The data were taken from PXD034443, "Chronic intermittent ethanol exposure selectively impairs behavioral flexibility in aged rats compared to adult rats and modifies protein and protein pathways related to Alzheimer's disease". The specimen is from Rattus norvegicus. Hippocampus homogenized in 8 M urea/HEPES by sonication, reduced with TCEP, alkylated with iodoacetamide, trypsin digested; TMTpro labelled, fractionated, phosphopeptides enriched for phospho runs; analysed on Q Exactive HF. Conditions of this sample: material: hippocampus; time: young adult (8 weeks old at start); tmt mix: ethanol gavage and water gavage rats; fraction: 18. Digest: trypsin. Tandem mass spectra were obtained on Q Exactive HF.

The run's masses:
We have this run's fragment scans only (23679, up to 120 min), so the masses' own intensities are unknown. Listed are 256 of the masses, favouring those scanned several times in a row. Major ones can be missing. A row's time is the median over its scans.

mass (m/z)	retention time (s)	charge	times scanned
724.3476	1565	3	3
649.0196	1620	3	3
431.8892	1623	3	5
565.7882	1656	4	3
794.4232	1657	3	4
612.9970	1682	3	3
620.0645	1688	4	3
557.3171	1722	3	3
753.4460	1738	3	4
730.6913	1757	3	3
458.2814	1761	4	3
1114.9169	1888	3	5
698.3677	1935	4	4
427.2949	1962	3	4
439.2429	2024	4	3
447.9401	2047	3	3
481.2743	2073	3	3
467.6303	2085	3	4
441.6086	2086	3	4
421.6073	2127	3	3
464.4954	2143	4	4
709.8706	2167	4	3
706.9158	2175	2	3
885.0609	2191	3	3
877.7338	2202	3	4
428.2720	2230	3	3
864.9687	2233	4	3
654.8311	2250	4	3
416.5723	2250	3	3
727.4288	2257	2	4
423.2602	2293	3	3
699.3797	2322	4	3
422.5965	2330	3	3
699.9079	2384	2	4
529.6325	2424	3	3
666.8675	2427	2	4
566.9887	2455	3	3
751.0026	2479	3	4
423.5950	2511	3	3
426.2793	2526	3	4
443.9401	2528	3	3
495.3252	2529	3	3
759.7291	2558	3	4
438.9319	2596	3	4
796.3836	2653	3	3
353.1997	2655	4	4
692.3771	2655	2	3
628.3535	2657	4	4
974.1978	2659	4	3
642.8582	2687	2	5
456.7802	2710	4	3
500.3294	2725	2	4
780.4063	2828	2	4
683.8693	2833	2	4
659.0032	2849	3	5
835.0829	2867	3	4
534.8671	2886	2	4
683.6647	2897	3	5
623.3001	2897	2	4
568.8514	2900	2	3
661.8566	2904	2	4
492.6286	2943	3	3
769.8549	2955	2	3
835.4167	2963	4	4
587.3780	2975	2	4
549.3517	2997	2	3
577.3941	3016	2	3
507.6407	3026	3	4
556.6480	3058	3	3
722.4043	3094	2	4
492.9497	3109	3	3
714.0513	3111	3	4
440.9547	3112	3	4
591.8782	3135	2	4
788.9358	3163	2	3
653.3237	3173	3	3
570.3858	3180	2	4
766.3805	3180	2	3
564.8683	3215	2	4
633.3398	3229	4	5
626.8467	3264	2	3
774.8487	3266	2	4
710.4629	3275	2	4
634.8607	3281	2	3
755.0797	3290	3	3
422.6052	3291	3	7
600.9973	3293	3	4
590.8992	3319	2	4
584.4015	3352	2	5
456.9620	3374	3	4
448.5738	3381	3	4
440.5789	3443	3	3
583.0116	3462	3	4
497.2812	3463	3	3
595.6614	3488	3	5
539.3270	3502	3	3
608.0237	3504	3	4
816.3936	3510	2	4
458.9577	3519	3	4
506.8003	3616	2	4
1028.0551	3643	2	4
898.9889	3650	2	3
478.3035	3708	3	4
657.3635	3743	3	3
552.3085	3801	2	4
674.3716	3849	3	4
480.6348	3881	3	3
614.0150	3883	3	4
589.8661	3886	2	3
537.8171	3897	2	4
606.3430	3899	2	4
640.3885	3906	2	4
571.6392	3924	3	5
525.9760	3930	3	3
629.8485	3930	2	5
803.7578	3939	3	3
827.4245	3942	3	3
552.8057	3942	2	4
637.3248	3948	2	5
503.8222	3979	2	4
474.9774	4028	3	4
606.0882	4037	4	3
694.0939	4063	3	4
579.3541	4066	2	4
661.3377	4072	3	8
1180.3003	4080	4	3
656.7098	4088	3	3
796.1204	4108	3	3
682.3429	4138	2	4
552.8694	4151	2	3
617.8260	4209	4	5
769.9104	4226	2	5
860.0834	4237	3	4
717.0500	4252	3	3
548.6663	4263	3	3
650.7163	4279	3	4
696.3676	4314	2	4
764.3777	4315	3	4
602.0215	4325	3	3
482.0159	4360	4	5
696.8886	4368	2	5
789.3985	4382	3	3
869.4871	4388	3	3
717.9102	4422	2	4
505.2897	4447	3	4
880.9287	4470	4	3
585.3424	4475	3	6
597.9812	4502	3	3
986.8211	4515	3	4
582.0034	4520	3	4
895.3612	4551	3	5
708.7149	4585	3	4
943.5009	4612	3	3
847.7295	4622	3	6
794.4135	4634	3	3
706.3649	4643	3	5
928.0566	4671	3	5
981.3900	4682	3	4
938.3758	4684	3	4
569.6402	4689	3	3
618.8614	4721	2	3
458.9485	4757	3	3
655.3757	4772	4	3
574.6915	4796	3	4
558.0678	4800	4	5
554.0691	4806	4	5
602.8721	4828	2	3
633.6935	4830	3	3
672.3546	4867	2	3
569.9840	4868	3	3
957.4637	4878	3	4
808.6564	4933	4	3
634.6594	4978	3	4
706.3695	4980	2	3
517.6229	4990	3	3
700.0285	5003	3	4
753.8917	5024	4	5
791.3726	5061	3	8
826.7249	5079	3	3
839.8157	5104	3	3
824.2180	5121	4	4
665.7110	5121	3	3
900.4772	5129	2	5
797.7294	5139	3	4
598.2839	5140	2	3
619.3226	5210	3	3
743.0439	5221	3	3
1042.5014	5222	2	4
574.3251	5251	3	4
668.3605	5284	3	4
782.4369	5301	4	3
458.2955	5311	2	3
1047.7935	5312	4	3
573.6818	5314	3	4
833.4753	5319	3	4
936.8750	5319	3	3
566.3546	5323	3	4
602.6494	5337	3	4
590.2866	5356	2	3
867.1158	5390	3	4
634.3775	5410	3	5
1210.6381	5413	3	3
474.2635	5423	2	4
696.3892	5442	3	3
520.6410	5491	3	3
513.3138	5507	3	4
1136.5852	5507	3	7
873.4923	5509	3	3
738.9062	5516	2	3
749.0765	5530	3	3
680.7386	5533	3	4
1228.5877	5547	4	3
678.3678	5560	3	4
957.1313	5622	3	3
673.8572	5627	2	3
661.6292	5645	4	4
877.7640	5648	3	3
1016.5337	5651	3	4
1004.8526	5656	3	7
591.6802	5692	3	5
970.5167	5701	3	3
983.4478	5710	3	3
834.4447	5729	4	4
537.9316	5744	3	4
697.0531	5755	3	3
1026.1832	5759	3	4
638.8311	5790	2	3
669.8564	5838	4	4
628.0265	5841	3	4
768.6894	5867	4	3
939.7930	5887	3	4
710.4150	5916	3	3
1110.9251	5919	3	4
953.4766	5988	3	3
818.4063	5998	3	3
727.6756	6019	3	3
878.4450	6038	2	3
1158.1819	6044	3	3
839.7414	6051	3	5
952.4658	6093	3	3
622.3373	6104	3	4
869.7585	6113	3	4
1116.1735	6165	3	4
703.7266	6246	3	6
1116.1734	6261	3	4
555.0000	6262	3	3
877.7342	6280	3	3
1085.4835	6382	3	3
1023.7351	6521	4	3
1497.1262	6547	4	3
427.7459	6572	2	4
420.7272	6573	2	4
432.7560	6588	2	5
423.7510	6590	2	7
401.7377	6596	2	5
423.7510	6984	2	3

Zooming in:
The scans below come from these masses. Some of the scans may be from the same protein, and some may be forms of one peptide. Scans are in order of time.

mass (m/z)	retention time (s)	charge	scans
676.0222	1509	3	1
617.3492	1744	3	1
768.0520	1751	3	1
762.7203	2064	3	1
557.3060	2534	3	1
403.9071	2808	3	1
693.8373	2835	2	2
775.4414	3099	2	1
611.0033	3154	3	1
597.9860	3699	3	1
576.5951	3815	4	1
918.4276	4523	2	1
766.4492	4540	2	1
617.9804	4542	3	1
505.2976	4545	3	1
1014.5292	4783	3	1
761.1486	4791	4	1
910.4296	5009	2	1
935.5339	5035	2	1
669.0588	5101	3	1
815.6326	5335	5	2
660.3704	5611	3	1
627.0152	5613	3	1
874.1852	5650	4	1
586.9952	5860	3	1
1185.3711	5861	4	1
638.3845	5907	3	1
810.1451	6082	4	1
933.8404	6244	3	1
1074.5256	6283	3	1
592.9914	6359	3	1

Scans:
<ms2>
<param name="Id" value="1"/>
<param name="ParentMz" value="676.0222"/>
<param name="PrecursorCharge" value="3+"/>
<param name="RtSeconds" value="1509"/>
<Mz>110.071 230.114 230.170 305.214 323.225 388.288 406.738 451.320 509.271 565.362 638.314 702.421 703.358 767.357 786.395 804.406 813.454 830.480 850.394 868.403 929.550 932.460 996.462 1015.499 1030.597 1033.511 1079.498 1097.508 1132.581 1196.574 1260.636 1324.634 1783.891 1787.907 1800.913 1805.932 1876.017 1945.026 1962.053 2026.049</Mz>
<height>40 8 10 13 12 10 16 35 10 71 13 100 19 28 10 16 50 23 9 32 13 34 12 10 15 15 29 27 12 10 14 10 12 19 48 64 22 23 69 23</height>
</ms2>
Top candidate: (tmtpro)-GM(ox)EETQTVQHNK(tmtpro)
How sure: firm
Lower-ranked matches: none close
Annotated peaks:
mz,ion
110.071,imm. H
230.114,int TQ
305.214,intact tag
451.320,y1+
509.271,b2+
565.362,y2+
638.314,b3+
702.421,y3+
703.358,b4-CH4SO+
767.357,b4+
804.406,b5-CH4SO+
813.454,y4-NH3+
830.480,y4+
850.394,b5-H2O+
868.403,b5+
929.550,y5+
932.460,b6-CH4SO+
996.462,b6+
1030.597,y6+
1033.511,b7-CH4SO+
1079.498,b7-H2O+
1097.508,b7+
1132.581,b8-CH4SO+
1196.574,b8+
1260.636,b9-CH4SO+
1324.634,b9+
2026.049,prec+

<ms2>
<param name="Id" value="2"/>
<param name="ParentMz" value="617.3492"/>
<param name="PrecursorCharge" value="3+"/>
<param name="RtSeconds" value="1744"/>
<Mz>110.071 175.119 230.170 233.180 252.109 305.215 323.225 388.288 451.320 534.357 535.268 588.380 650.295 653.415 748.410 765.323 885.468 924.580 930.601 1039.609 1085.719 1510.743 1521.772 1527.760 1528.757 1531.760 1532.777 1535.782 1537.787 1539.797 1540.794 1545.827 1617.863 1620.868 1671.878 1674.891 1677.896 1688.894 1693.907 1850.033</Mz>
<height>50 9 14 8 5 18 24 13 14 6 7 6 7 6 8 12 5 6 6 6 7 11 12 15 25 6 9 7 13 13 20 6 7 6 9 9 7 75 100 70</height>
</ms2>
Top candidate: (tmtpro)-DDDDK(tmtpro)TTK(tmtpro)
How sure: good
Lower-ranked matches: none close
Annotated peaks:
mz,ion
305.215,intact tag
451.320,y1+
534.357,y2-H2O+
535.268,b2+
650.295,b3+
653.415,y3+
765.323,b4+
1085.719,y4+
1850.033,prec+

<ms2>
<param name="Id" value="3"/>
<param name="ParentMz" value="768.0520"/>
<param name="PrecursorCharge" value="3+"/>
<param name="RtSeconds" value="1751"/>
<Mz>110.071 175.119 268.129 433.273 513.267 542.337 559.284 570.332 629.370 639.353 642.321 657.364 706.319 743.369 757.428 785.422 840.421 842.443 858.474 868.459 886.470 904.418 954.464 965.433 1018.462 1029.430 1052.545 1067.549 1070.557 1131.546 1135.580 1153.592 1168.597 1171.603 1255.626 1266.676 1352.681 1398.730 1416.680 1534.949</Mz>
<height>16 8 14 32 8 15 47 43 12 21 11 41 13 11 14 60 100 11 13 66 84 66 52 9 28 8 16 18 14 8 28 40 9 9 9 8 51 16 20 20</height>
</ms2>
Top candidate: (tmtpro)-QHSQTPSTLNPTM(ox)PASER
How sure: firm
Lower-ranked matches: none close
Annotated peaks:
mz,ion
110.071,imm. H
175.119,y1+
433.273,b1+
513.267,int PSTLN
542.337,a2+
559.284,y5+
570.332,b2+
629.370,a3+
639.353,b3-H2O+
642.321,y6-CH4SO+
657.364,b3+
706.319,y6+
743.369,y7-CH4SO+
757.428,a4+
785.422,b4+
840.421,y8-CH4SO+
858.474,a5+
868.459,b5-H2O+
886.470,b5+
904.418,y8+
954.464,y9-CH4SO+
1018.462,y9+
1052.545,b7-H2O+
1067.549,y10-CH4SO+
1070.557,b7+
1131.546,y10+
1153.592,b8-H2O+
1168.597,y11-CH4SO+
1171.603,b8+
1255.626,y12-CH4SO+
1266.676,b9-H2O+
1352.681,y13-CH4SO+
1398.730,b10+
1416.680,y13+

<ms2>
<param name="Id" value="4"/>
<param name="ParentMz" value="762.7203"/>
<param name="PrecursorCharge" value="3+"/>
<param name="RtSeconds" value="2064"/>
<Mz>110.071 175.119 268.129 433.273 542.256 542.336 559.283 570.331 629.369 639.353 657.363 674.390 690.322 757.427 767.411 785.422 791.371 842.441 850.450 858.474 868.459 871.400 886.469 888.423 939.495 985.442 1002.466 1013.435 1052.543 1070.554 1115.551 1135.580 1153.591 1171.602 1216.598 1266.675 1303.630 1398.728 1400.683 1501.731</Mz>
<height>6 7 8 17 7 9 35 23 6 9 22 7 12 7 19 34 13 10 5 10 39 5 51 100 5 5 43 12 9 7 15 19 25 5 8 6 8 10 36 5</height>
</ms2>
Relative to scan 3, the neutral mass is about 16.00 Da lighter. Recurring here: that scan's b3+, b4+, b5+, b7+, b8+, b10+, y1+ and y5+. Moved by the same mass: scan 3's y6+ to 690.322, y8+ to 888.423, y9+ to 1002.466, y10+ to 1115.551, y13+ to 1400.683.
Top candidate: (tmtpro)-QHSQTPSTLNPTMPASER
How sure: firm
Lower-ranked matches: none close
Annotated peaks:
mz,ion
110.071,imm. H
175.119,y1+
433.273,b1+
542.256,y5-NH3+
542.336,a2+
559.283,y5+
570.331,b2+
629.369,a3+
639.353,b3-H2O+
657.363,b3+
690.322,y6+
757.427,a4+
767.411,b4-H2O+
785.422,b4+
791.371,y7+
858.474,a5+
868.459,b5-H2O+
871.400,y8-NH3+
886.469,b5+
888.423,y8+
985.442,y9-NH3+
1002.466,y9+
1052.543,b7-H2O+
1070.554,b7+
1115.551,y10+
1153.591,b8-H2O+
1171.602,b8+
1216.598,y11+
1266.675,b9-H2O+
1303.630,y12+
1398.728,b10+
1400.683,y13+
1501.731,y14+

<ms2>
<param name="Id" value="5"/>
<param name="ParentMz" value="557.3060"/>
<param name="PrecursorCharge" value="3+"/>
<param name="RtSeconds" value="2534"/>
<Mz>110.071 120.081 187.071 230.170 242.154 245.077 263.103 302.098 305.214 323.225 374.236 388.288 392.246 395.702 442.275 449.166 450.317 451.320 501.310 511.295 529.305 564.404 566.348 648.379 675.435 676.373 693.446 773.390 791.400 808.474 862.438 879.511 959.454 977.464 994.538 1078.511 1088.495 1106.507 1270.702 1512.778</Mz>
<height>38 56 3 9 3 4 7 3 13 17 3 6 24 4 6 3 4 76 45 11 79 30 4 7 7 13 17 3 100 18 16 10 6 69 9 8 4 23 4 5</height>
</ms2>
Top candidate: (tmtpro)-SHFDADEIK(tmtpro)
How sure: firm
Lower-ranked matches: none close
Annotated peaks:
mz,ion
110.071,imm. H
120.081,imm. F
187.071,int DA
245.077,int DE
263.103,int FD
302.098,int DAD
305.214,intact tag
392.246,b1+
449.166,int FDAD
451.320,y1+
501.310,a2+
511.295,b2-H2O+
529.305,b2+
564.404,y2+
648.379,a3+
675.435,y3-H2O+
676.373,b3+
693.446,y3+
773.390,b4-H2O+
791.400,b4+
808.474,y4+
862.438,b5+
879.511,y5+
959.454,b6-H2O+
977.464,b6+
994.538,y6+
1078.511,a7+
1088.495,b7-H2O+
1106.507,b7+

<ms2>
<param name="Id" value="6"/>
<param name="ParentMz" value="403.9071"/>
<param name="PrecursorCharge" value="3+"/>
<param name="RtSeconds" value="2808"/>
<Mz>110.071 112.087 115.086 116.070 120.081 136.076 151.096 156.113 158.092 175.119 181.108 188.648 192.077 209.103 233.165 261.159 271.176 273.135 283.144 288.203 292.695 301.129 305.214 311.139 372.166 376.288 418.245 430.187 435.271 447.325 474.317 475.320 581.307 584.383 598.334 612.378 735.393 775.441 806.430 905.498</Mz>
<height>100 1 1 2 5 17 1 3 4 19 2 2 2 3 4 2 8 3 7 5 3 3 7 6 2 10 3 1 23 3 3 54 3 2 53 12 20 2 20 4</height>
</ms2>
Top candidate: (tmtpro)-VAHYFLR
How sure: firm
Lower-ranked matches: none close
Annotated peaks:
mz,ion
110.071,imm. H
112.087,imm. R-NH3
120.081,imm. F
136.076,imm. Y
158.092,y1-NH3+
175.119,y1+
181.108,int AH-CO
209.103,int AH
233.165,int FL-CO
261.159,int FL
271.176,y2-NH3+
273.135,int HY-CO
283.144,int YF-CO
288.203,y2+
301.129,int HY
305.214,intact tag
311.139,int YF
372.166,int AHY
376.288,a1+
418.245,y3-NH3+
435.271,y3+
447.325,a2+
475.320,b2+
581.307,y4-NH3+
584.383,a3+
598.334,y4+
612.378,b3+
735.393,y5+
775.441,b4+
806.430,y6+

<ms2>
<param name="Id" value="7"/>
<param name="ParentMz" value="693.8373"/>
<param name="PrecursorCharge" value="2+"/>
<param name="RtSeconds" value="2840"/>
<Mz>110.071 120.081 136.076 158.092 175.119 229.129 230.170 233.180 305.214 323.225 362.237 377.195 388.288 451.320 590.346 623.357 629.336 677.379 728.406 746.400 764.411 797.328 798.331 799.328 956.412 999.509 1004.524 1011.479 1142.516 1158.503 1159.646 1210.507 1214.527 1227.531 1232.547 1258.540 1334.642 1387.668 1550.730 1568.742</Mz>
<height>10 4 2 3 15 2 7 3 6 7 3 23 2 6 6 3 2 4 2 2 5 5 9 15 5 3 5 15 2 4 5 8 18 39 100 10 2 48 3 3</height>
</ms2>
Top candidate: (tmtpro)-GLN(deam)SSMDMAR
How sure: good
Lower-ranked matches: none close
Annotated peaks:
mz,ion
158.092,y1-NH3+
175.119,y1+
229.129,y2-NH3+
305.214,intact tag
362.237,b1+
377.195,y3+
590.346,b3+
677.379,b4+
746.400,b5-H2O+
764.411,b5+
797.328,y7+

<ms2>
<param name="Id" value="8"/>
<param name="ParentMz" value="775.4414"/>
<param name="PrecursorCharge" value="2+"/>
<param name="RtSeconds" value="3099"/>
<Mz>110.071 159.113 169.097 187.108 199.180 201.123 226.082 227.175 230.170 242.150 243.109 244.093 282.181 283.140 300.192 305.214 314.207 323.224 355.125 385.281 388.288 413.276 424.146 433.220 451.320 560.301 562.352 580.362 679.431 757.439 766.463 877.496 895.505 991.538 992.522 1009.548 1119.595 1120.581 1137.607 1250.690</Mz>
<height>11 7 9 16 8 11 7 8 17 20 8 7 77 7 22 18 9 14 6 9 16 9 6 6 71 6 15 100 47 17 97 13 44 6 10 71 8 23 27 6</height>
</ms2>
Top candidate: VSLLQNESVEK(tmtpro)
How sure: firm
Lower-ranked matches: none close
Annotated peaks:
mz,ion
159.113,a2+
169.097,b2-H2O+
187.108,b2+
199.180,int LL-CO
201.123,int SL
226.082,int NE-H2O
227.175,int LL
242.150,int LQ
243.109,int QN
244.093,int NE
282.181,b3-H2O+
300.192,b3+
305.214,intact tag
314.207,int SLL
385.281,a4+
413.276,b4+
451.320,y1+
560.301,y7-H2O++
562.352,y2-H2O+
580.362,y2+
679.431,y3+
766.463,y4+
877.496,y5-H2O+
895.505,y5+
991.538,y6-H2O+
992.522,y6-NH3+
1009.548,y6+
1119.595,y7-H2O+
1120.581,y7-NH3+
1137.607,y7+
1250.690,y8+

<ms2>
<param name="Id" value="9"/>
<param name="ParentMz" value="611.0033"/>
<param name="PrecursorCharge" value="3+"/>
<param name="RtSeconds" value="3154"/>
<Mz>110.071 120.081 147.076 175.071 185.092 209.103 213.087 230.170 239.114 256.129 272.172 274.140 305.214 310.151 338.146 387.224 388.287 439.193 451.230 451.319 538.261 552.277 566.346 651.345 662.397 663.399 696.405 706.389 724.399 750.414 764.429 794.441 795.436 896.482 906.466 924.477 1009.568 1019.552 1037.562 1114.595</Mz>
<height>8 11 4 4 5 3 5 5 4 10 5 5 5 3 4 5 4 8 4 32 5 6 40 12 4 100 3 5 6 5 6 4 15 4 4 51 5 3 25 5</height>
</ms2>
Top candidate: SSVLVTHAELMPDK(tmtpro)
How sure: firm
Lower-ranked matches: none close
Annotated peaks:
mz,ion
110.071,imm. H
147.076,a2+
175.071,b2+
185.092,int PD-CO
209.103,int HA
213.087,int PD
239.114,int TH
256.129,b3-H2O+
274.140,b3+
305.214,intact tag
310.151,int THA
338.146,int HAE
387.224,b4+
439.193,int THAE
451.230,int HAEL
451.319,y1+
566.346,y2+
663.399,y3+
696.405,a7+
706.389,b7-H2O+
724.399,b7+
794.441,y4+
795.436,b8+
896.482,a9+
906.466,b9-H2O+
924.477,b9+
1009.568,a10+
1019.552,b10-H2O+
1037.562,b10+

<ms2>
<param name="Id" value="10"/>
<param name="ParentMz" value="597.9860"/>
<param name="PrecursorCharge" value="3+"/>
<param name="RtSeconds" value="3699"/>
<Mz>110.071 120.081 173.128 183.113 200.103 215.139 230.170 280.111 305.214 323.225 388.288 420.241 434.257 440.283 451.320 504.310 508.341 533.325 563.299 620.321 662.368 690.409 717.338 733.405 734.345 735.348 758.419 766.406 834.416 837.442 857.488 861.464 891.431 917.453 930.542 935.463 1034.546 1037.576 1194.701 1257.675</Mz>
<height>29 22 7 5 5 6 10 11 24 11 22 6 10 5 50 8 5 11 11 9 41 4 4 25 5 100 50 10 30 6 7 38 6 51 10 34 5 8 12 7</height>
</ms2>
Top candidate: (tmtpro)-EEGDVTVC(cam)FK(tmtpro)
How sure: firm
Lower-ranked matches: none close
Annotated peaks:
mz,ion
120.081,imm. F
305.214,intact tag
434.257,b1+
451.320,y1+
563.299,b2+
620.321,b3+
717.338,b4-H2O+
735.348,b4+
758.419,y3+
834.416,b5+
857.488,y4+
917.453,b6-H2O+
935.463,b6+

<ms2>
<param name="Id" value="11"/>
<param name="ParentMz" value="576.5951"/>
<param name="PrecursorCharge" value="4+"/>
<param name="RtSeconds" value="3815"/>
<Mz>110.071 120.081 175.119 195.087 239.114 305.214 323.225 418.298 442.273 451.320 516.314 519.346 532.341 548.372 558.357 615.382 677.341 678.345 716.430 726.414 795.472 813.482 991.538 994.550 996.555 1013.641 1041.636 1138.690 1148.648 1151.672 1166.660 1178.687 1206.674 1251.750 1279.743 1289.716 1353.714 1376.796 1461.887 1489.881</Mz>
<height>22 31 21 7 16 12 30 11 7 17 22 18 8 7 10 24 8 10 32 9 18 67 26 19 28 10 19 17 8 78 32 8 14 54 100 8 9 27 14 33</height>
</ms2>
Top candidate: (tmtpro)-THPRPSVSLPLPTVLLDR via the M+1 peak
How sure: good
Lower-ranked matches: none close
Annotated peaks:
mz,ion
110.071,imm. H
175.119,y1+
305.214,intact tag
516.314,y4+
615.382,y5+
716.430,y6+
795.472,y7-H2O+
813.482,y7+
1148.648,b8-H2O+
1166.660,b8+
1251.750,a9+
1279.743,b9+
1376.796,b10+
1461.887,a11+
1489.881,b11+

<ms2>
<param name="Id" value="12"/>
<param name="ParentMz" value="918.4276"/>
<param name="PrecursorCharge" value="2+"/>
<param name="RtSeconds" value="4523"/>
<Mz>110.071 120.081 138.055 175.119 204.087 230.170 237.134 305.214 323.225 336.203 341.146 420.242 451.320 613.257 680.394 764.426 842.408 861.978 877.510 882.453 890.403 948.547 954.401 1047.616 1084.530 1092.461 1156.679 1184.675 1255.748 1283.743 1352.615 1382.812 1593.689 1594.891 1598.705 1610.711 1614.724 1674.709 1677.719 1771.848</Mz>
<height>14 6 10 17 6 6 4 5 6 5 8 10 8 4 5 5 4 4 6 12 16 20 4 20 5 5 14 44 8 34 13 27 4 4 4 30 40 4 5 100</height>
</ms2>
Top candidate: (tmtpro)-DFLSDMAM(ox)SEVDR
How sure: good
Lower-ranked matches: none close
Annotated peaks:
mz,ion
120.081,imm. F
175.119,y1+
305.214,intact tag
420.242,b1+
680.394,b3+
882.453,b5+
890.403,y8-CH4SO+
954.401,y8+
1084.530,b7+
1092.461,y10-CH4SO+
1352.615,y12-CH4SO+

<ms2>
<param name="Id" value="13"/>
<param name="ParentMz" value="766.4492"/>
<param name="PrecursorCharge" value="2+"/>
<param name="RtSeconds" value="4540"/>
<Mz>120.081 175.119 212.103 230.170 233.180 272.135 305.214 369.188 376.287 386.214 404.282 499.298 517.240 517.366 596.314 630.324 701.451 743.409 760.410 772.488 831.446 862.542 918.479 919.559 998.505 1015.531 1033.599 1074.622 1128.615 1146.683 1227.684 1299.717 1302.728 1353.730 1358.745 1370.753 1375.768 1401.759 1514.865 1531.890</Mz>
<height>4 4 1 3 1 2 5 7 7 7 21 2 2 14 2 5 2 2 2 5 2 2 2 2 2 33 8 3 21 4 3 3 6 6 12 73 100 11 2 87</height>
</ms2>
Top candidate: (tmtpro)-VLPSAFNIPNR
How sure: firm
Lower-ranked matches: none close
Annotated peaks:
mz,ion
120.081,imm. F
175.119,y1+
272.135,y2-NH3+
305.214,intact tag
369.188,y3-NH3+
376.287,a1+
386.214,y3+
404.282,b1+
499.298,y4+
517.240,int PSAFN
517.366,b2+
596.314,y5-NH3+
630.324,int PSAFNI
701.451,b4+
760.410,y6+
772.488,b5+
831.446,y7+
918.479,y8+
919.559,b6+
998.505,y9-NH3+
1015.531,y9+
1033.599,b7+
1128.615,y10+
1146.683,b8+
1531.890,prec+

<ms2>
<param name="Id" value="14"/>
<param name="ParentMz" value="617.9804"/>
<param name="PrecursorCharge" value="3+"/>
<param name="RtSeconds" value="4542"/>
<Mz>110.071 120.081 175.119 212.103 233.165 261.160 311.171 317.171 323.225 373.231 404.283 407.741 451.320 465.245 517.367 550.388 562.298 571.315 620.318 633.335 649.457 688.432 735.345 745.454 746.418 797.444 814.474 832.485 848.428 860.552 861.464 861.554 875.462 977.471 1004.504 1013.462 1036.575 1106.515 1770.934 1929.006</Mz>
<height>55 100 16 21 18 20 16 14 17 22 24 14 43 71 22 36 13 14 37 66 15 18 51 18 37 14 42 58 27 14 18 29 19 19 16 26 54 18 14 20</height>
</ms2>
Top candidate: (tmtpro)-C(cam)PALEELDLTAC(cam)R
How sure: firm
Lower-ranked matches: none close
Annotated peaks:
mz,ion
175.119,y1+
465.245,b1+
562.298,b2+
620.318,y5+
633.335,b3+
735.345,y6+
746.418,b4+
848.428,y7+
875.462,b5+
977.471,y8+
1004.504,b6+
1106.515,y9+

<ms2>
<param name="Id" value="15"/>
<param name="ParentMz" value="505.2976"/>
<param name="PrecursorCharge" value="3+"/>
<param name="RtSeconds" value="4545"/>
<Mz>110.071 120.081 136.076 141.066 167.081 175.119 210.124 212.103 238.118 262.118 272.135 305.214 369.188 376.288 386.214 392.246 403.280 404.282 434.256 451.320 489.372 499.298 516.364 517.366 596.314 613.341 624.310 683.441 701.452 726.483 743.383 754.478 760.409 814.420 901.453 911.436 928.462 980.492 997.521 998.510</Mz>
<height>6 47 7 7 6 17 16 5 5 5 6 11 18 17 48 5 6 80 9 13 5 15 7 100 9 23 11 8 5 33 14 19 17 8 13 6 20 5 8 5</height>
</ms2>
Compared with scan 13, this peptide measures about 18.01 Da lighter. Shared peaks include scan 13's b1+, b2+, y1+, y3+, y4+ and y6+. Shifted by that mass: that scan's b4+ to 683.441, b5+ to 754.478, y9+ to 997.521.
Top candidate: (tmtpro)-VLPS(-h2o)AFNIPNR
How sure: fair
Lower-ranked matches: none close
Annotated peaks:
mz,ion
120.081,imm. F
141.066,int S(-h2o)A
167.081,int PS(-h2o)
175.119,y1+
212.103,int PN
238.118,int PS(-h2o)A
262.118,int FN
272.135,y2-NH3+
305.214,intact tag
369.188,y3-NH3+
376.288,a1+
386.214,y3+
404.282,b1+
489.372,a2+
499.298,y4+
517.366,b2+
596.314,y5-NH3+
613.341,y5+
683.441,b4+
726.483,a5+
743.383,y6-NH3+
754.478,b5+
760.409,y6+
814.420,y7-NH3+
980.492,y9-NH3+
997.521,y9+

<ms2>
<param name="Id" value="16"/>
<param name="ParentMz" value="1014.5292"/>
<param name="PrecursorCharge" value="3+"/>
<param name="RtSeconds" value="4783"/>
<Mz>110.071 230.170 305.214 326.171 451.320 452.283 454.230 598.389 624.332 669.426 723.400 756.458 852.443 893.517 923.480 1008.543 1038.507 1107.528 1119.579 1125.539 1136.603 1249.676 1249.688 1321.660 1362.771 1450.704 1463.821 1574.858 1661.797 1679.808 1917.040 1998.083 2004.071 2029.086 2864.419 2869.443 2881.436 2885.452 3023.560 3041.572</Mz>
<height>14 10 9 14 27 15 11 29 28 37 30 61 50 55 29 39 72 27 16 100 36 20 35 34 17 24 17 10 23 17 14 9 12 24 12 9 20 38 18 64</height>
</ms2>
Top candidate: (tmtpro)-FGDVEADSPVEQTIIQDHSAFK(tmtpro)
How sure: firm
Lower-ranked matches: none close
Annotated peaks:
mz,ion
110.071,imm. H
305.214,intact tag
326.171,int PVE
451.320,y1+
452.283,b1+
454.230,int PVEQ
598.389,y2+
624.332,b3+
669.426,y3+
723.400,b4+
756.458,y4+
852.443,b5+
893.517,y5+
923.480,b6+
1008.543,y6+
1038.507,b7+
1107.528,b8-H2O+
1119.579,y7-NH3+
1125.539,b8+
1136.603,y7+
1249.688,y8+
1321.660,b10+
1362.771,y9+
1450.704,b11+
1463.821,y10+
1574.858,y11-NH3+
1661.797,b13-H2O+
1679.808,b13+
1917.040,y14+
2004.071,y15+
3041.572,prec+

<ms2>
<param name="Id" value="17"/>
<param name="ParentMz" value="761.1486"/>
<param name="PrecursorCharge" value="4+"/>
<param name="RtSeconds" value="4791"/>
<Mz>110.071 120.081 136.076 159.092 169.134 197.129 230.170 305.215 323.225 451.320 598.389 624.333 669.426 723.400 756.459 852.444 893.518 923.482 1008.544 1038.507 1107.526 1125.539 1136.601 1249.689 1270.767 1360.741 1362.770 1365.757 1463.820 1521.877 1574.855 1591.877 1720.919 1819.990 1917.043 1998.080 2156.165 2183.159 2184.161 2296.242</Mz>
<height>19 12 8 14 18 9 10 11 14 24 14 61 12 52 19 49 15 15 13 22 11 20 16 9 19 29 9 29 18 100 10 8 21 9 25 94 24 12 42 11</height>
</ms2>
Same neutral mass as scan 16, in a different charge state and at about the same time. The peaks in common include that scan's y4+, y5+, y6+, y7+, y8+, y9+, y10+ and y14+.
Top candidate: (tmtpro)-FGDVEADSPVEQTIIQDHSAFK(tmtpro)
How sure: firm
Lower-ranked matches: none close
Annotated peaks:
mz,ion
110.071,imm. H
120.081,imm. F
169.134,int PV-CO
197.129,int PV
305.215,intact tag
451.320,y1+
598.389,y2+
624.333,b3+
669.426,y3+
723.400,b4+
756.459,y4+
852.444,b5+
893.518,y5+
923.482,b6+
1008.544,y6+
1038.507,b7+
1107.526,b8-H2O+
1125.539,b8+
1136.601,y7+
1249.689,y8+
1362.770,y9+
1463.820,y10+
1574.855,y11-NH3+
1591.877,y11+
1720.919,y12+
1819.990,y13+
1917.043,y14+

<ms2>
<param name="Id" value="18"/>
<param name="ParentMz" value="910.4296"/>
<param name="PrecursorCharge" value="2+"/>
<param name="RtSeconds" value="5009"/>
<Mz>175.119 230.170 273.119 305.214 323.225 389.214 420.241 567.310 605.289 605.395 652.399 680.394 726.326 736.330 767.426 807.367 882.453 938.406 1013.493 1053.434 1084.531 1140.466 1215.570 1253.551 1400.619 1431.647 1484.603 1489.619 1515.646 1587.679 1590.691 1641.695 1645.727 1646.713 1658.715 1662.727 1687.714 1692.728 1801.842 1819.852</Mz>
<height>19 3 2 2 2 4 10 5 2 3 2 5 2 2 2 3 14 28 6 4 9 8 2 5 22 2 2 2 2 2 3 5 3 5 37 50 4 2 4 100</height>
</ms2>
Relative to scan 12, this peptide measures about 16.00 Da lighter. The peaks in common include scan 12's b1+, b3+, b5+, b7+ and y1+. Moved by the same mass: scan 12's y8+ to 938.406.
Top candidate: (tmtpro)-DFLSDMAMSEVDR
How sure: firm
Lower-ranked matches: none close
Annotated peaks:
mz,ion
175.119,y1+
273.119,y2-NH3+
305.214,intact tag
389.214,y3+
420.241,b1+
567.310,b2+
605.289,y5+
652.399,a3+
680.394,b3+
736.330,y6+
767.426,b4+
807.367,y7+
882.453,b5+
938.406,y8+
1013.493,b6+
1053.434,y9+
1084.531,b7+
1140.466,y10+
1215.570,b8+
1253.551,y11+
1400.619,y12+
1431.647,b10+
1645.727,b12+
1819.852,prec+

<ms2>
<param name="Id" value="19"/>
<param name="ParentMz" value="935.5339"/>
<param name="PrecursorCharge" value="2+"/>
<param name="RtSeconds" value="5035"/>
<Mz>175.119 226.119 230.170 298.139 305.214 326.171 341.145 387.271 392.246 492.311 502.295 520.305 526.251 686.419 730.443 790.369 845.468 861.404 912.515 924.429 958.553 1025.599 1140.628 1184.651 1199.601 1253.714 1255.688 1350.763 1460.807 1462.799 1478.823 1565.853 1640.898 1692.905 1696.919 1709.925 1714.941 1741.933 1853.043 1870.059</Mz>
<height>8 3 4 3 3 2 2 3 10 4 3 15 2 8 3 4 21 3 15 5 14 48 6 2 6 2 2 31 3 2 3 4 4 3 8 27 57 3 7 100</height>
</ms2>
Top candidate: (tmtpro)-SQPLDLPEAVEVIR
How sure: firm
Lower-ranked matches: none close
Annotated peaks:
mz,ion
175.119,y1+
226.119,int QP
298.139,int PEA
305.214,intact tag
326.171,int PLD
387.271,y3+
392.246,b1+
492.311,a2+
502.295,b2-H2O+
520.305,b2+
526.251,int PEAVE
686.419,y6+
730.443,b4+
845.468,b5+
912.515,y8+
958.553,b6+
1025.599,y9+
1140.628,y10+
1184.651,b8+
1253.714,y11+
1255.688,b9+
1350.763,y12+
1460.807,y13-H2O+
1478.823,y13+
1870.059,prec+

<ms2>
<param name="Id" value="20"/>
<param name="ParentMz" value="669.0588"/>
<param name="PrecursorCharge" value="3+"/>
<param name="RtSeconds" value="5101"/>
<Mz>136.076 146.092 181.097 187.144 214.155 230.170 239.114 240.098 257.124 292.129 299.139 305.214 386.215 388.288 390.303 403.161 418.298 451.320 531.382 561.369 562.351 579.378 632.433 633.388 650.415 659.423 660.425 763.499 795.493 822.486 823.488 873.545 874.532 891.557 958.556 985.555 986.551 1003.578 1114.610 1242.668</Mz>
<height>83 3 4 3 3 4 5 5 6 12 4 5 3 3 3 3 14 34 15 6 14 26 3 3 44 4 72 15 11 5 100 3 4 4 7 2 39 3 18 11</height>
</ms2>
Top candidate: (tmtpro)-LIEYYQQLAQK(tmtpro)
How sure: firm
Lower-ranked matches: none close
Annotated peaks:
mz,ion
136.076,imm. Y
257.124,int QQ
292.129,int YQ
305.214,intact tag
390.303,a1+
418.298,b1+
451.320,y1+
531.382,b2+
561.369,y2-H2O+
562.351,y2-NH3+
579.378,y2+
632.433,a3+
633.388,y3-NH3+
650.415,y3+
660.425,b3+
763.499,y4+
795.493,a4+
823.488,b4+
874.532,y5-NH3+
891.557,y5+
958.556,a5+
986.551,b5+
1114.610,b6+
1242.668,b7+

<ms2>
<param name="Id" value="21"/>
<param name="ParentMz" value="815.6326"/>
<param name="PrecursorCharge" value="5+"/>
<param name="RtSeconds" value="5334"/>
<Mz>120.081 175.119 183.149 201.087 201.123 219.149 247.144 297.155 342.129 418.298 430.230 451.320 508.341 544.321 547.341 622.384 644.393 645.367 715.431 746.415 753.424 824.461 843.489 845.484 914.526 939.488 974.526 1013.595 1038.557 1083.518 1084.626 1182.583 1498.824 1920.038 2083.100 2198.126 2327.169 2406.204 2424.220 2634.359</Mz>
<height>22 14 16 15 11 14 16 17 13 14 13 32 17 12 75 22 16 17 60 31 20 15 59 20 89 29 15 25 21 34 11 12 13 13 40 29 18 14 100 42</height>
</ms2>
Top candidate: (tmtpro)-IEPAQAVAEVEPLPEDYYTRPVNLTEVTTLQQR
How sure: good
Lower-ranked matches: none close
Annotated peaks:
mz,ion
175.119,y1+
201.087,int AE
201.123,int VT
297.155,int PAQ
342.129,int PED
418.298,b1+
544.321,y4+
547.341,b2+
644.393,b3+
645.367,y5+
715.431,b4+
746.415,y6+
843.489,b5+
845.484,y7+
914.526,b6+
974.526,y8+
1013.595,b7+
1084.626,b8+
1498.824,y13+
2406.204,y20-NH3+

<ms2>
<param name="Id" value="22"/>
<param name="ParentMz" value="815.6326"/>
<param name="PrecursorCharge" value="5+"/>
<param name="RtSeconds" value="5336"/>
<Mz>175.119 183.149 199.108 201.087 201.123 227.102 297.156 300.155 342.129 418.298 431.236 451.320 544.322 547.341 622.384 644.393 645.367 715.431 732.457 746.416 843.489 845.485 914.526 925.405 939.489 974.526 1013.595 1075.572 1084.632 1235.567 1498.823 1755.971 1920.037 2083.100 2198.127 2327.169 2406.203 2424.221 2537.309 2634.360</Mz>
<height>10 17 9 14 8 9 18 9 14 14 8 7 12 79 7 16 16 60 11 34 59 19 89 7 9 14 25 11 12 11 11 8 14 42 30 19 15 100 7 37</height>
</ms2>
Same precursor as scan 21 and at about the same time. The peaks in common include that scan's b8+, y1+, y4+, y5+, y6+, y7+, y8+ and y13+.
Top candidate: (tmtpro)-IEPAQAVAEVEPLPEDYYTRPVNLTEVTTLQQR
How sure: firm
Lower-ranked matches: none close
Annotated peaks:
mz,ion
175.119,y1+
199.108,int EP-CO
201.087,int AE
201.123,int VT
227.102,int EP
297.156,int PAQ
300.155,int VAE
342.129,int PED
418.298,b1+
431.236,y3+
544.322,y4+
547.341,b2+
644.393,b3+
645.367,y5+
715.431,b4+
746.416,y6+
843.489,b5+
845.485,y7+
914.526,b6+
974.526,y8+
1013.595,b7+
1075.572,y9+
1084.632,b8+
1498.823,y13+
1755.971,y15+
2406.203,y20-NH3+

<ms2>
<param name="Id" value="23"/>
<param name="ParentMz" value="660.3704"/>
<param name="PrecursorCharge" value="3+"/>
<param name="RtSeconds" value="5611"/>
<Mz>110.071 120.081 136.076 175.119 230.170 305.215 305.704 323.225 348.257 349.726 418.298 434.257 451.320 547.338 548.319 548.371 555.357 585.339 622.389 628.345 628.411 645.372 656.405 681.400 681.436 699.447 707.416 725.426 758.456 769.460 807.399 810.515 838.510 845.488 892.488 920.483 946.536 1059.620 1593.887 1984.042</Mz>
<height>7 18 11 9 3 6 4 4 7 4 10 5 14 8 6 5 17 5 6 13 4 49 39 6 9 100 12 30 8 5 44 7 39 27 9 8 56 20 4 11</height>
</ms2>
Top candidate: (tmtpro)-LHTC(triox)LLTSLPPLYR
How sure: good
Lower-ranked matches: none close
Annotated peaks:
mz,ion
110.071,imm. H
136.076,imm. Y
175.119,y1+
305.215,intact tag
418.298,b1+
548.319,y4+
555.357,b2+
628.345,y5-NH3+
628.411,a3+
645.372,y5+
656.405,b3+
758.456,y6+
807.399,b4+
845.488,y7+
892.488,a5+
920.483,b5+
946.536,y8+
1059.620,y9+

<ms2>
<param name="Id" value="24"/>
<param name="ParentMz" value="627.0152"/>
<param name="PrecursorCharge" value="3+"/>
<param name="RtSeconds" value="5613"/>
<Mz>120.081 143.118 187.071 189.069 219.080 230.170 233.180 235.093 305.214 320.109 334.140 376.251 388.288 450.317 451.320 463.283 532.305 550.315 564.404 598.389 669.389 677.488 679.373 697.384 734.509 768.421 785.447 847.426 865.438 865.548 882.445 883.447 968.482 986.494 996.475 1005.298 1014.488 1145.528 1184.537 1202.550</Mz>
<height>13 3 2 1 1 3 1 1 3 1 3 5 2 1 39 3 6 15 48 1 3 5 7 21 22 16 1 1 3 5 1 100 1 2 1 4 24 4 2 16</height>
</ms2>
Top candidate: (tmtpro)-ASSFADMMGILK(tmtpro)
How sure: firm
Lower-ranked matches: none close
Annotated peaks:
mz,ion
120.081,imm. F
187.071,int AD
189.069,int MG
305.214,intact tag
320.109,int MMG
334.140,int FAD
376.251,b1+
451.320,y1+
463.283,b2+
532.305,b3-H2O+
550.315,b3+
564.404,y2+
669.389,a4+
677.488,y3+
679.373,b4-H2O+
697.384,b4+
734.509,y4+
768.421,b5+
865.438,b6-H2O+
865.548,y5+
883.447,b6+
986.494,a7+
996.475,b7-H2O+
1014.488,b7+
1145.528,b8+
1184.537,b9-H2O+
1202.550,b9+

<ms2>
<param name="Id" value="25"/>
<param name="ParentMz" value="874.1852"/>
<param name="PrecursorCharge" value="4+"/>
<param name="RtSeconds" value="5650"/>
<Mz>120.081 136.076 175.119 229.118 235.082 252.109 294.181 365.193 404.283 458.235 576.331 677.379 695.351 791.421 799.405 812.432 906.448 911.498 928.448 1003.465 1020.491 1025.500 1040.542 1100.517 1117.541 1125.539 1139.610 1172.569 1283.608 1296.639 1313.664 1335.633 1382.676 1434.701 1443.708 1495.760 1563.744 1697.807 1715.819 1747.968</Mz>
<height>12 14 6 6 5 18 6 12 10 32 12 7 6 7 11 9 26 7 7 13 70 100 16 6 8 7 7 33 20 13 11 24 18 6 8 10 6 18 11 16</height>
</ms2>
Top candidate: (tmtpro)-VGDTNDNPPVFGQSVVEVYFPENNIPGER
How sure: firm
Lower-ranked matches: none close
Annotated peaks:
mz,ion
120.081,imm. F
136.076,imm. Y
175.119,y1+
229.118,int VE
294.181,int PPV
404.283,b1+
458.235,y4+
576.331,b3+
677.379,b4+
791.421,b5+
799.405,y7+
906.448,b6+
928.448,y8+
1003.465,b7-NH3+
1020.491,b7+
1025.500,y9+
1100.517,b8-NH3+
1117.541,b8+
1172.569,y10+
1296.639,b10-NH3+
1313.664,b10+
1335.633,y11+
1434.701,y12+
1443.708,b11-NH3+
1563.744,y13+
1715.819,b14-NH3+

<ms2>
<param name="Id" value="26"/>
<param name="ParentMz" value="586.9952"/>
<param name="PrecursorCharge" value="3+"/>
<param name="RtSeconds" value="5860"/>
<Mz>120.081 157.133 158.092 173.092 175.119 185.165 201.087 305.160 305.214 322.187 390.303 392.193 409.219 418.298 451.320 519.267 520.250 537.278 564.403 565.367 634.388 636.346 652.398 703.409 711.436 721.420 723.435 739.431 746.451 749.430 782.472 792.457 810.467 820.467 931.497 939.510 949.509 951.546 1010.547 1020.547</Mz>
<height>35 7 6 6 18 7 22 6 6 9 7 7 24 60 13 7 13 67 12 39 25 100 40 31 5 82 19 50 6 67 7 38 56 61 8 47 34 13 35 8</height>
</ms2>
Top candidate: (tmtpro)-IFSSAEALVQSFR
How sure: firm
Lower-ranked matches: none close
Annotated peaks:
mz,ion
120.081,imm. F
158.092,y1-NH3+
173.092,int AE-CO
175.119,y1+
201.087,int AE
305.160,y2-NH3+
305.214,intact tag
322.187,y2+
390.303,a1+
392.193,y3-NH3+
409.219,y3+
418.298,b1+
519.267,y4-H2O+
520.250,y4-NH3+
537.278,y4+
565.367,b2+
634.388,b3-H2O+
636.346,y5+
652.398,b3+
711.436,a4+
721.420,b4-H2O+
739.431,b4+
749.430,y6+
782.472,a5+
792.457,b5-H2O+
810.467,b5+
820.467,y7+
931.497,y8-H2O+
939.510,b6+
949.509,y8+
1010.547,b7+
1020.547,y9+

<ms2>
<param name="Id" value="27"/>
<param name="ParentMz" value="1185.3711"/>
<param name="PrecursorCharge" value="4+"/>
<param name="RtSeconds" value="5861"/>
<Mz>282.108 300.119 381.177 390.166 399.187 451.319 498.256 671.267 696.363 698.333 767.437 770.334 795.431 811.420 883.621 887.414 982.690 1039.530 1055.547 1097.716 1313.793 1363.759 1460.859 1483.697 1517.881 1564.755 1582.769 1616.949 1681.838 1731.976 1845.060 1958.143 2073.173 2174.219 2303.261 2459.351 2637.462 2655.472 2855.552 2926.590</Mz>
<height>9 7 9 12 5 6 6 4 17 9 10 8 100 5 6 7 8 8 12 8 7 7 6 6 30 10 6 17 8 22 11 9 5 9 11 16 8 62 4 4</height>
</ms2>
Top candidate: (tmtpro)-NYNVPYEPDSVVMAEAPVGVETDLIDVGFTDDVK(tmtpro)K(tmtpro)
How sure: firm
Lower-ranked matches: none close
Annotated peaks:
mz,ion
282.108,int PDS-H2O
300.119,int PDS
390.166,int PYE
399.187,int PDSV
451.319,y1+
498.256,int PDSVV
696.363,b3+
767.437,a4+
795.431,b4+
883.621,y2+
982.690,y3+
1055.547,b6+
1097.716,y4+
1313.793,y6+
1363.759,y20++
1460.859,y7+
1483.697,b10+
1517.881,y8+
1564.755,b11-H2O+
1582.769,b11+
1616.949,y9+
1681.838,b12+
1731.976,y10+
1845.060,y11+
1958.143,y12+
2073.173,y13+
2174.219,y14+
2303.261,y15+
2459.351,y17+
2637.462,y19-H2O+
2655.472,y19+
2855.552,y21+
2926.590,y22+

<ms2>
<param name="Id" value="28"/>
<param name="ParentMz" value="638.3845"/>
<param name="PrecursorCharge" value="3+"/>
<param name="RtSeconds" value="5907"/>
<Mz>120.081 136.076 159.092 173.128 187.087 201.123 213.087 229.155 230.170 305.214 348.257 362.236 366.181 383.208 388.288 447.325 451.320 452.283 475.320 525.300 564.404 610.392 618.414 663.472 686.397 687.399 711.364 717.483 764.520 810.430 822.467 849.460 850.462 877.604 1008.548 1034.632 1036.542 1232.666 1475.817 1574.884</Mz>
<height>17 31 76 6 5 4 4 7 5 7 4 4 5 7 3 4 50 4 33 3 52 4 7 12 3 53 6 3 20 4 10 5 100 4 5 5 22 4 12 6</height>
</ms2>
Top candidate: (tmtpro)-GIPDYWLTVLK(tmtpro)
How sure: firm
Lower-ranked matches: none close
Annotated peaks:
mz,ion
136.076,imm. Y
159.092,imm. W
173.128,int TV-CO
201.123,int TV
213.087,int PD
305.214,intact tag
362.236,b1+
447.325,a2+
451.320,y1+
475.320,b2+
564.404,y2+
663.472,y3+
687.399,b4+
764.520,y4+
822.467,a5+
850.462,b5+
877.604,y5+
1008.548,a6+
1036.542,b6+
1232.666,b8-H2O+

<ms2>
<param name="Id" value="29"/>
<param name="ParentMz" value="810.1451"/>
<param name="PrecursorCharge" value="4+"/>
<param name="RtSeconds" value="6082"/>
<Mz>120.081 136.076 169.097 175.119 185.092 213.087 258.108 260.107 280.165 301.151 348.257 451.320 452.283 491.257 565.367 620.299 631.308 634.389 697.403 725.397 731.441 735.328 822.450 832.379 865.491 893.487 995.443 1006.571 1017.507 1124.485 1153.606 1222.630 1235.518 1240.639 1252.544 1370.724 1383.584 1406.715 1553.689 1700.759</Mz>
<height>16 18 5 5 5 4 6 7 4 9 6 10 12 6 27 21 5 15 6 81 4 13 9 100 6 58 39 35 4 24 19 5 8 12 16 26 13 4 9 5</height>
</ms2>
Top candidate: (tmtpro)-FLC(cam)PAIM(ox)SPSLFGLMQEYPDEQTSR
How sure: firm
Lower-ranked matches: none close
Annotated peaks:
mz,ion
120.081,imm. F
136.076,imm. Y
169.097,int PA
175.119,y1+
185.092,int SP
213.087,int PD
258.108,int QE
260.107,int MQ
452.283,b1+
491.257,y4+
565.367,b2+
620.299,y5+
697.403,a3+
725.397,b3+
735.328,y6+
822.450,b4+
832.379,y7+
865.491,a5+
893.487,b5+
995.443,y8+
1006.571,b6+
1124.485,y9+
1153.606,b7+
1222.630,b8-H2O+
1235.518,y10-NH3+
1240.639,b8+
1252.544,y10+
1383.584,y11+
1406.715,b10-H2O+
1553.689,y13+
1700.759,y14+

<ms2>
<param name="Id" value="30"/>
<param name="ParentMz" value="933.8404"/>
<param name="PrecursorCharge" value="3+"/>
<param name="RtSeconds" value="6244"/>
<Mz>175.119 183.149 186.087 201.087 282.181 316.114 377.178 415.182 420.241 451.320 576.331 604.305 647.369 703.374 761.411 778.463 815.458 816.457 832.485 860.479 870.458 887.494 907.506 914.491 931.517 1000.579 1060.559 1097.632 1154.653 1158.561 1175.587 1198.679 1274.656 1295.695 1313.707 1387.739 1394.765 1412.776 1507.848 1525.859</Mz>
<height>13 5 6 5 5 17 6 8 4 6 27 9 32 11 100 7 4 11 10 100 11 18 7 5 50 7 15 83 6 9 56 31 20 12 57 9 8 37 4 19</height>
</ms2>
Top candidate: (tmtpro)-DGVANVAEDVLVDTPIALVQVSDR
How sure: firm
Lower-ranked matches: none close
Annotated peaks:
mz,ion
175.119,y1+
186.087,int AN
201.087,int AE
282.181,int PIA
316.114,int AED
377.178,y3+
415.182,int VAED
420.241,b1+
576.331,b3+
604.305,y5+
647.369,b4+
703.374,y6+
761.411,b5+
816.457,y7+
832.485,a6+
860.479,b6+
887.494,y8+
914.491,b7-NH3+
931.517,b7+
1000.579,y9+
1060.559,b8+
1097.632,y10+
1158.561,b9-NH3+
1175.587,b9+
1198.679,y11+
1274.656,b10+
1295.695,y12-H2O+
1313.707,y12+
1387.739,b11+
1394.765,y13-H2O+
1412.776,y13+
1507.848,y14-H2O+
1525.859,y14+

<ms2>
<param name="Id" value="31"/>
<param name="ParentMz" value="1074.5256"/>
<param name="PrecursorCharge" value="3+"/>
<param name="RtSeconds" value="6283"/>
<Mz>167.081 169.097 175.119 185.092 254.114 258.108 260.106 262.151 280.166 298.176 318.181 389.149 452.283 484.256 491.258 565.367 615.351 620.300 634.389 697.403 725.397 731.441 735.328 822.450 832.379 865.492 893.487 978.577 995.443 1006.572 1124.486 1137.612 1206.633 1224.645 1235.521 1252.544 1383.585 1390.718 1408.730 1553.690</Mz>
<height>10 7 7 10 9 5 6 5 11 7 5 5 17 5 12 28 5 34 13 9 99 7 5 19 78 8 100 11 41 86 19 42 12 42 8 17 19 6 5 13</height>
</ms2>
Compared with scan 29, the neutral mass is about 16.00 Da lighter. The peaks in common include scan 29's y5+, y6+, y7+, y8+, y9+, y10+, y11+ and y13+. Moved by the same mass: that scan's b7+ to 1137.612, b8+ to 1224.645.
Top candidate: (tmtpro)-FLC(cam)PAIMSPSLFGLMQEYPDEQTSR
How sure: firm
Lower-ranked matches: none close
Annotated peaks:
mz,ion
167.081,int SP-H2O
169.097,int PA
175.119,y1+
185.092,int SP
258.108,int QE
260.106,int MQ
262.151,y2+
280.166,int PSL-H2O
298.176,int PSL
318.181,int LFG
389.149,int MQE
452.283,b1+
491.258,y4+
565.367,b2+
615.351,int PSLFGL
620.300,y5+
697.403,a3+
725.397,b3+
735.328,y6+
822.450,b4+
832.379,y7+
865.492,a5+
893.487,b5+
978.577,a6+
995.443,y8+
1006.572,b6+
1124.486,y9+
1137.612,b7+
1206.633,b8-H2O+
1224.645,b8+
1235.521,y10-NH3+
1252.544,y10+
1383.585,y11+
1390.718,b10-H2O+
1408.730,b10+
1553.690,y13+

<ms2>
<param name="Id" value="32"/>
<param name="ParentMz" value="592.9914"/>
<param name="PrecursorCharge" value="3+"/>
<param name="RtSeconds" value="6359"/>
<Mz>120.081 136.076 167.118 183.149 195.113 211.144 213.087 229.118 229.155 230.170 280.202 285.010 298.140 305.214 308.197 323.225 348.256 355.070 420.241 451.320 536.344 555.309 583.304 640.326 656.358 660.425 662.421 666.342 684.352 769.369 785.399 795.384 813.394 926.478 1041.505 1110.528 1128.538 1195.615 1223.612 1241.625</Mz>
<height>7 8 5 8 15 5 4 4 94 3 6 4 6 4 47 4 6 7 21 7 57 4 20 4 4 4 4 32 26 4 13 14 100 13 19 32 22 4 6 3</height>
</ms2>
Top candidate: (tmtpro)-DYTEIDSIPPLPL
How sure: firm
Lower-ranked matches: none close
Annotated peaks:
mz,ion
136.076,imm. Y
167.118,int PP-CO
195.113,int PP
211.144,y2-H2O+
229.118,int ID
229.155,y2+
305.214,intact tag
308.197,int IPP
420.241,b1+
536.344,y5+
555.309,a2+
583.304,b2+
656.358,a3+
666.342,b3-H2O+
684.352,b3+
785.399,a4+
795.384,b4-H2O+
813.394,b4+
926.478,b5+
1041.505,b6+
1110.528,b7-H2O+
1128.538,b7+
1223.612,b8-H2O+
1241.625,b8+

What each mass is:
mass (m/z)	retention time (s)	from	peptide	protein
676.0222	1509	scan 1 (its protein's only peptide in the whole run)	(tmtpro)-GM(ox)EETQTVQHNK(tmtpro)	Vps37b (rests on one peptide)
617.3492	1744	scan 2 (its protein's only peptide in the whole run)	(tmtpro)-DDDDK(tmtpro)TTK(tmtpro)	Pmch (rests on one peptide)
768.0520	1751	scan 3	(tmtpro)-QHSQTPSTLNPTM(ox)PASER	Syngap1
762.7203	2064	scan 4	(tmtpro)-QHSQTPSTLNPTMPASER	Syngap1
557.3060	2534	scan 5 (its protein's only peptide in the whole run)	(tmtpro)-SHFDADEIK(tmtpro)	Ppp3r1 (rests on one peptide)
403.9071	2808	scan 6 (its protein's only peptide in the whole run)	(tmtpro)-VAHYFLR	Sirt3 (rests on one peptide)
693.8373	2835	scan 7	(tmtpro)-GLN(deam)SSMDMAR	Syngap1
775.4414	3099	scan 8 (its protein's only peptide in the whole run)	VSLLQNESVEK(tmtpro)	Traf3 (rests on one peptide)
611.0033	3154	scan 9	SSVLVTHAELMPDK(tmtpro)	Dmxl2
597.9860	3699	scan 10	(tmtpro)-EEGDVTVC(cam)FK(tmtpro)	Dctn4
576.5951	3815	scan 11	(tmtpro)-THPRPSVSLPLPTVLLDR via the M+1 peak	Dmxl2
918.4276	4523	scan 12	(tmtpro)-DFLSDMAM(ox)SEVDR	Syngap1
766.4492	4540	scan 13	(tmtpro)-VLPSAFNIPNR	Dmxl2
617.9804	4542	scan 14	(tmtpro)-C(cam)PALEELDLTAC(cam)R	Fbxl15
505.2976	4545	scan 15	(tmtpro)-VLPS(-h2o)AFNIPNR (uncertain)	Dmxl2, if the peptide is right
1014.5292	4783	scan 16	(tmtpro)-FGDVEADSPVEQTIIQDHSAFK(tmtpro)	Dmxl2
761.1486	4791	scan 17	(tmtpro)-FGDVEADSPVEQTIIQDHSAFK(tmtpro)	Dmxl2
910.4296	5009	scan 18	(tmtpro)-DFLSDMAMSEVDR	Syngap1
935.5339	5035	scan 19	(tmtpro)-SQPLDLPEAVEVIR	Dmxl2
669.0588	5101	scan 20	(tmtpro)-LIEYYQQLAQK(tmtpro)	Dctn4
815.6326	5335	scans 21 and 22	(tmtpro)-IEPAQAVAEVEPLPEDYYTRPVNLTEVTTLQQR	Dctn4
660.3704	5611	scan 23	(tmtpro)-LHTC(triox)LLTSLPPLYR	Dmxl2
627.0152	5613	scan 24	(tmtpro)-ASSFADMMGILK(tmtpro)	Mtfr1l
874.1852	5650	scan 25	(tmtpro)-VGDTNDNPPVFGQSVVEVYFPENNIPGER	Pcdh7
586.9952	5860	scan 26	(tmtpro)-IFSSAEALVQSFR	Ube3a
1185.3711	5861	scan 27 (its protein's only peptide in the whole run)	(tmtpro)-NYNVPYEPDSVVMAEAPVGVETDLIDVGFTDDVK(tmtpro)K(tmtpro)	Ist1 (rests on one peptide)
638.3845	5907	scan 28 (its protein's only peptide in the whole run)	(tmtpro)-GIPDYWLTVLK(tmtpro)	Nap1l3 (rests on one peptide)
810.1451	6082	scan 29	(tmtpro)-FLC(cam)PAIM(ox)SPSLFGLMQEYPDEQTSR	Syngap1
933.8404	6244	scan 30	(tmtpro)-DGVANVAEDVLVDTPIALVQVSDR	Pcdh7
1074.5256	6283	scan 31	(tmtpro)-FLC(cam)PAIMSPSLFGLMQEYPDEQTSR	Syngap1
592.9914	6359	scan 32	(tmtpro)-DYTEIDSIPPLPL	Dmxl2

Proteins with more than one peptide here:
- Scans 3, 4, 7, 12, 18, 29 and 31: 4 peptides of Ras/Rap GTPase-activating protein SynGAP (Syngap1, Q9QUH6). These scans cover residues 463-475, 597-621, 776-785 and 1136-1153 of its 1308 residues.
- Scans 9, 11, 13, 16, 17, 19, 23 and 32: 7 peptides of Dmx-like 2 (Dmxl2, F1M3W5). These scans cover residues 325-338, 476-493, 981-994, 1282-1303, 1420-1432, 1576-1589 and 3041-3051 of its 3056 residues. Scan 15 may belong here too.
- Scans 10, 20, 21 and 22: 3 peptides of Dynactin subunit 4 (Dctn4, Q9QUR2). These scans cover residues 147-157, 223-255 and 418-427 of its 467 residues.
- Scans 25 and 30: 2 peptides of Protocadherin 7 (Pcdh7, A0A8I6AB03). These scans cover residues 427-450 and 525-553 of its 1275 residues.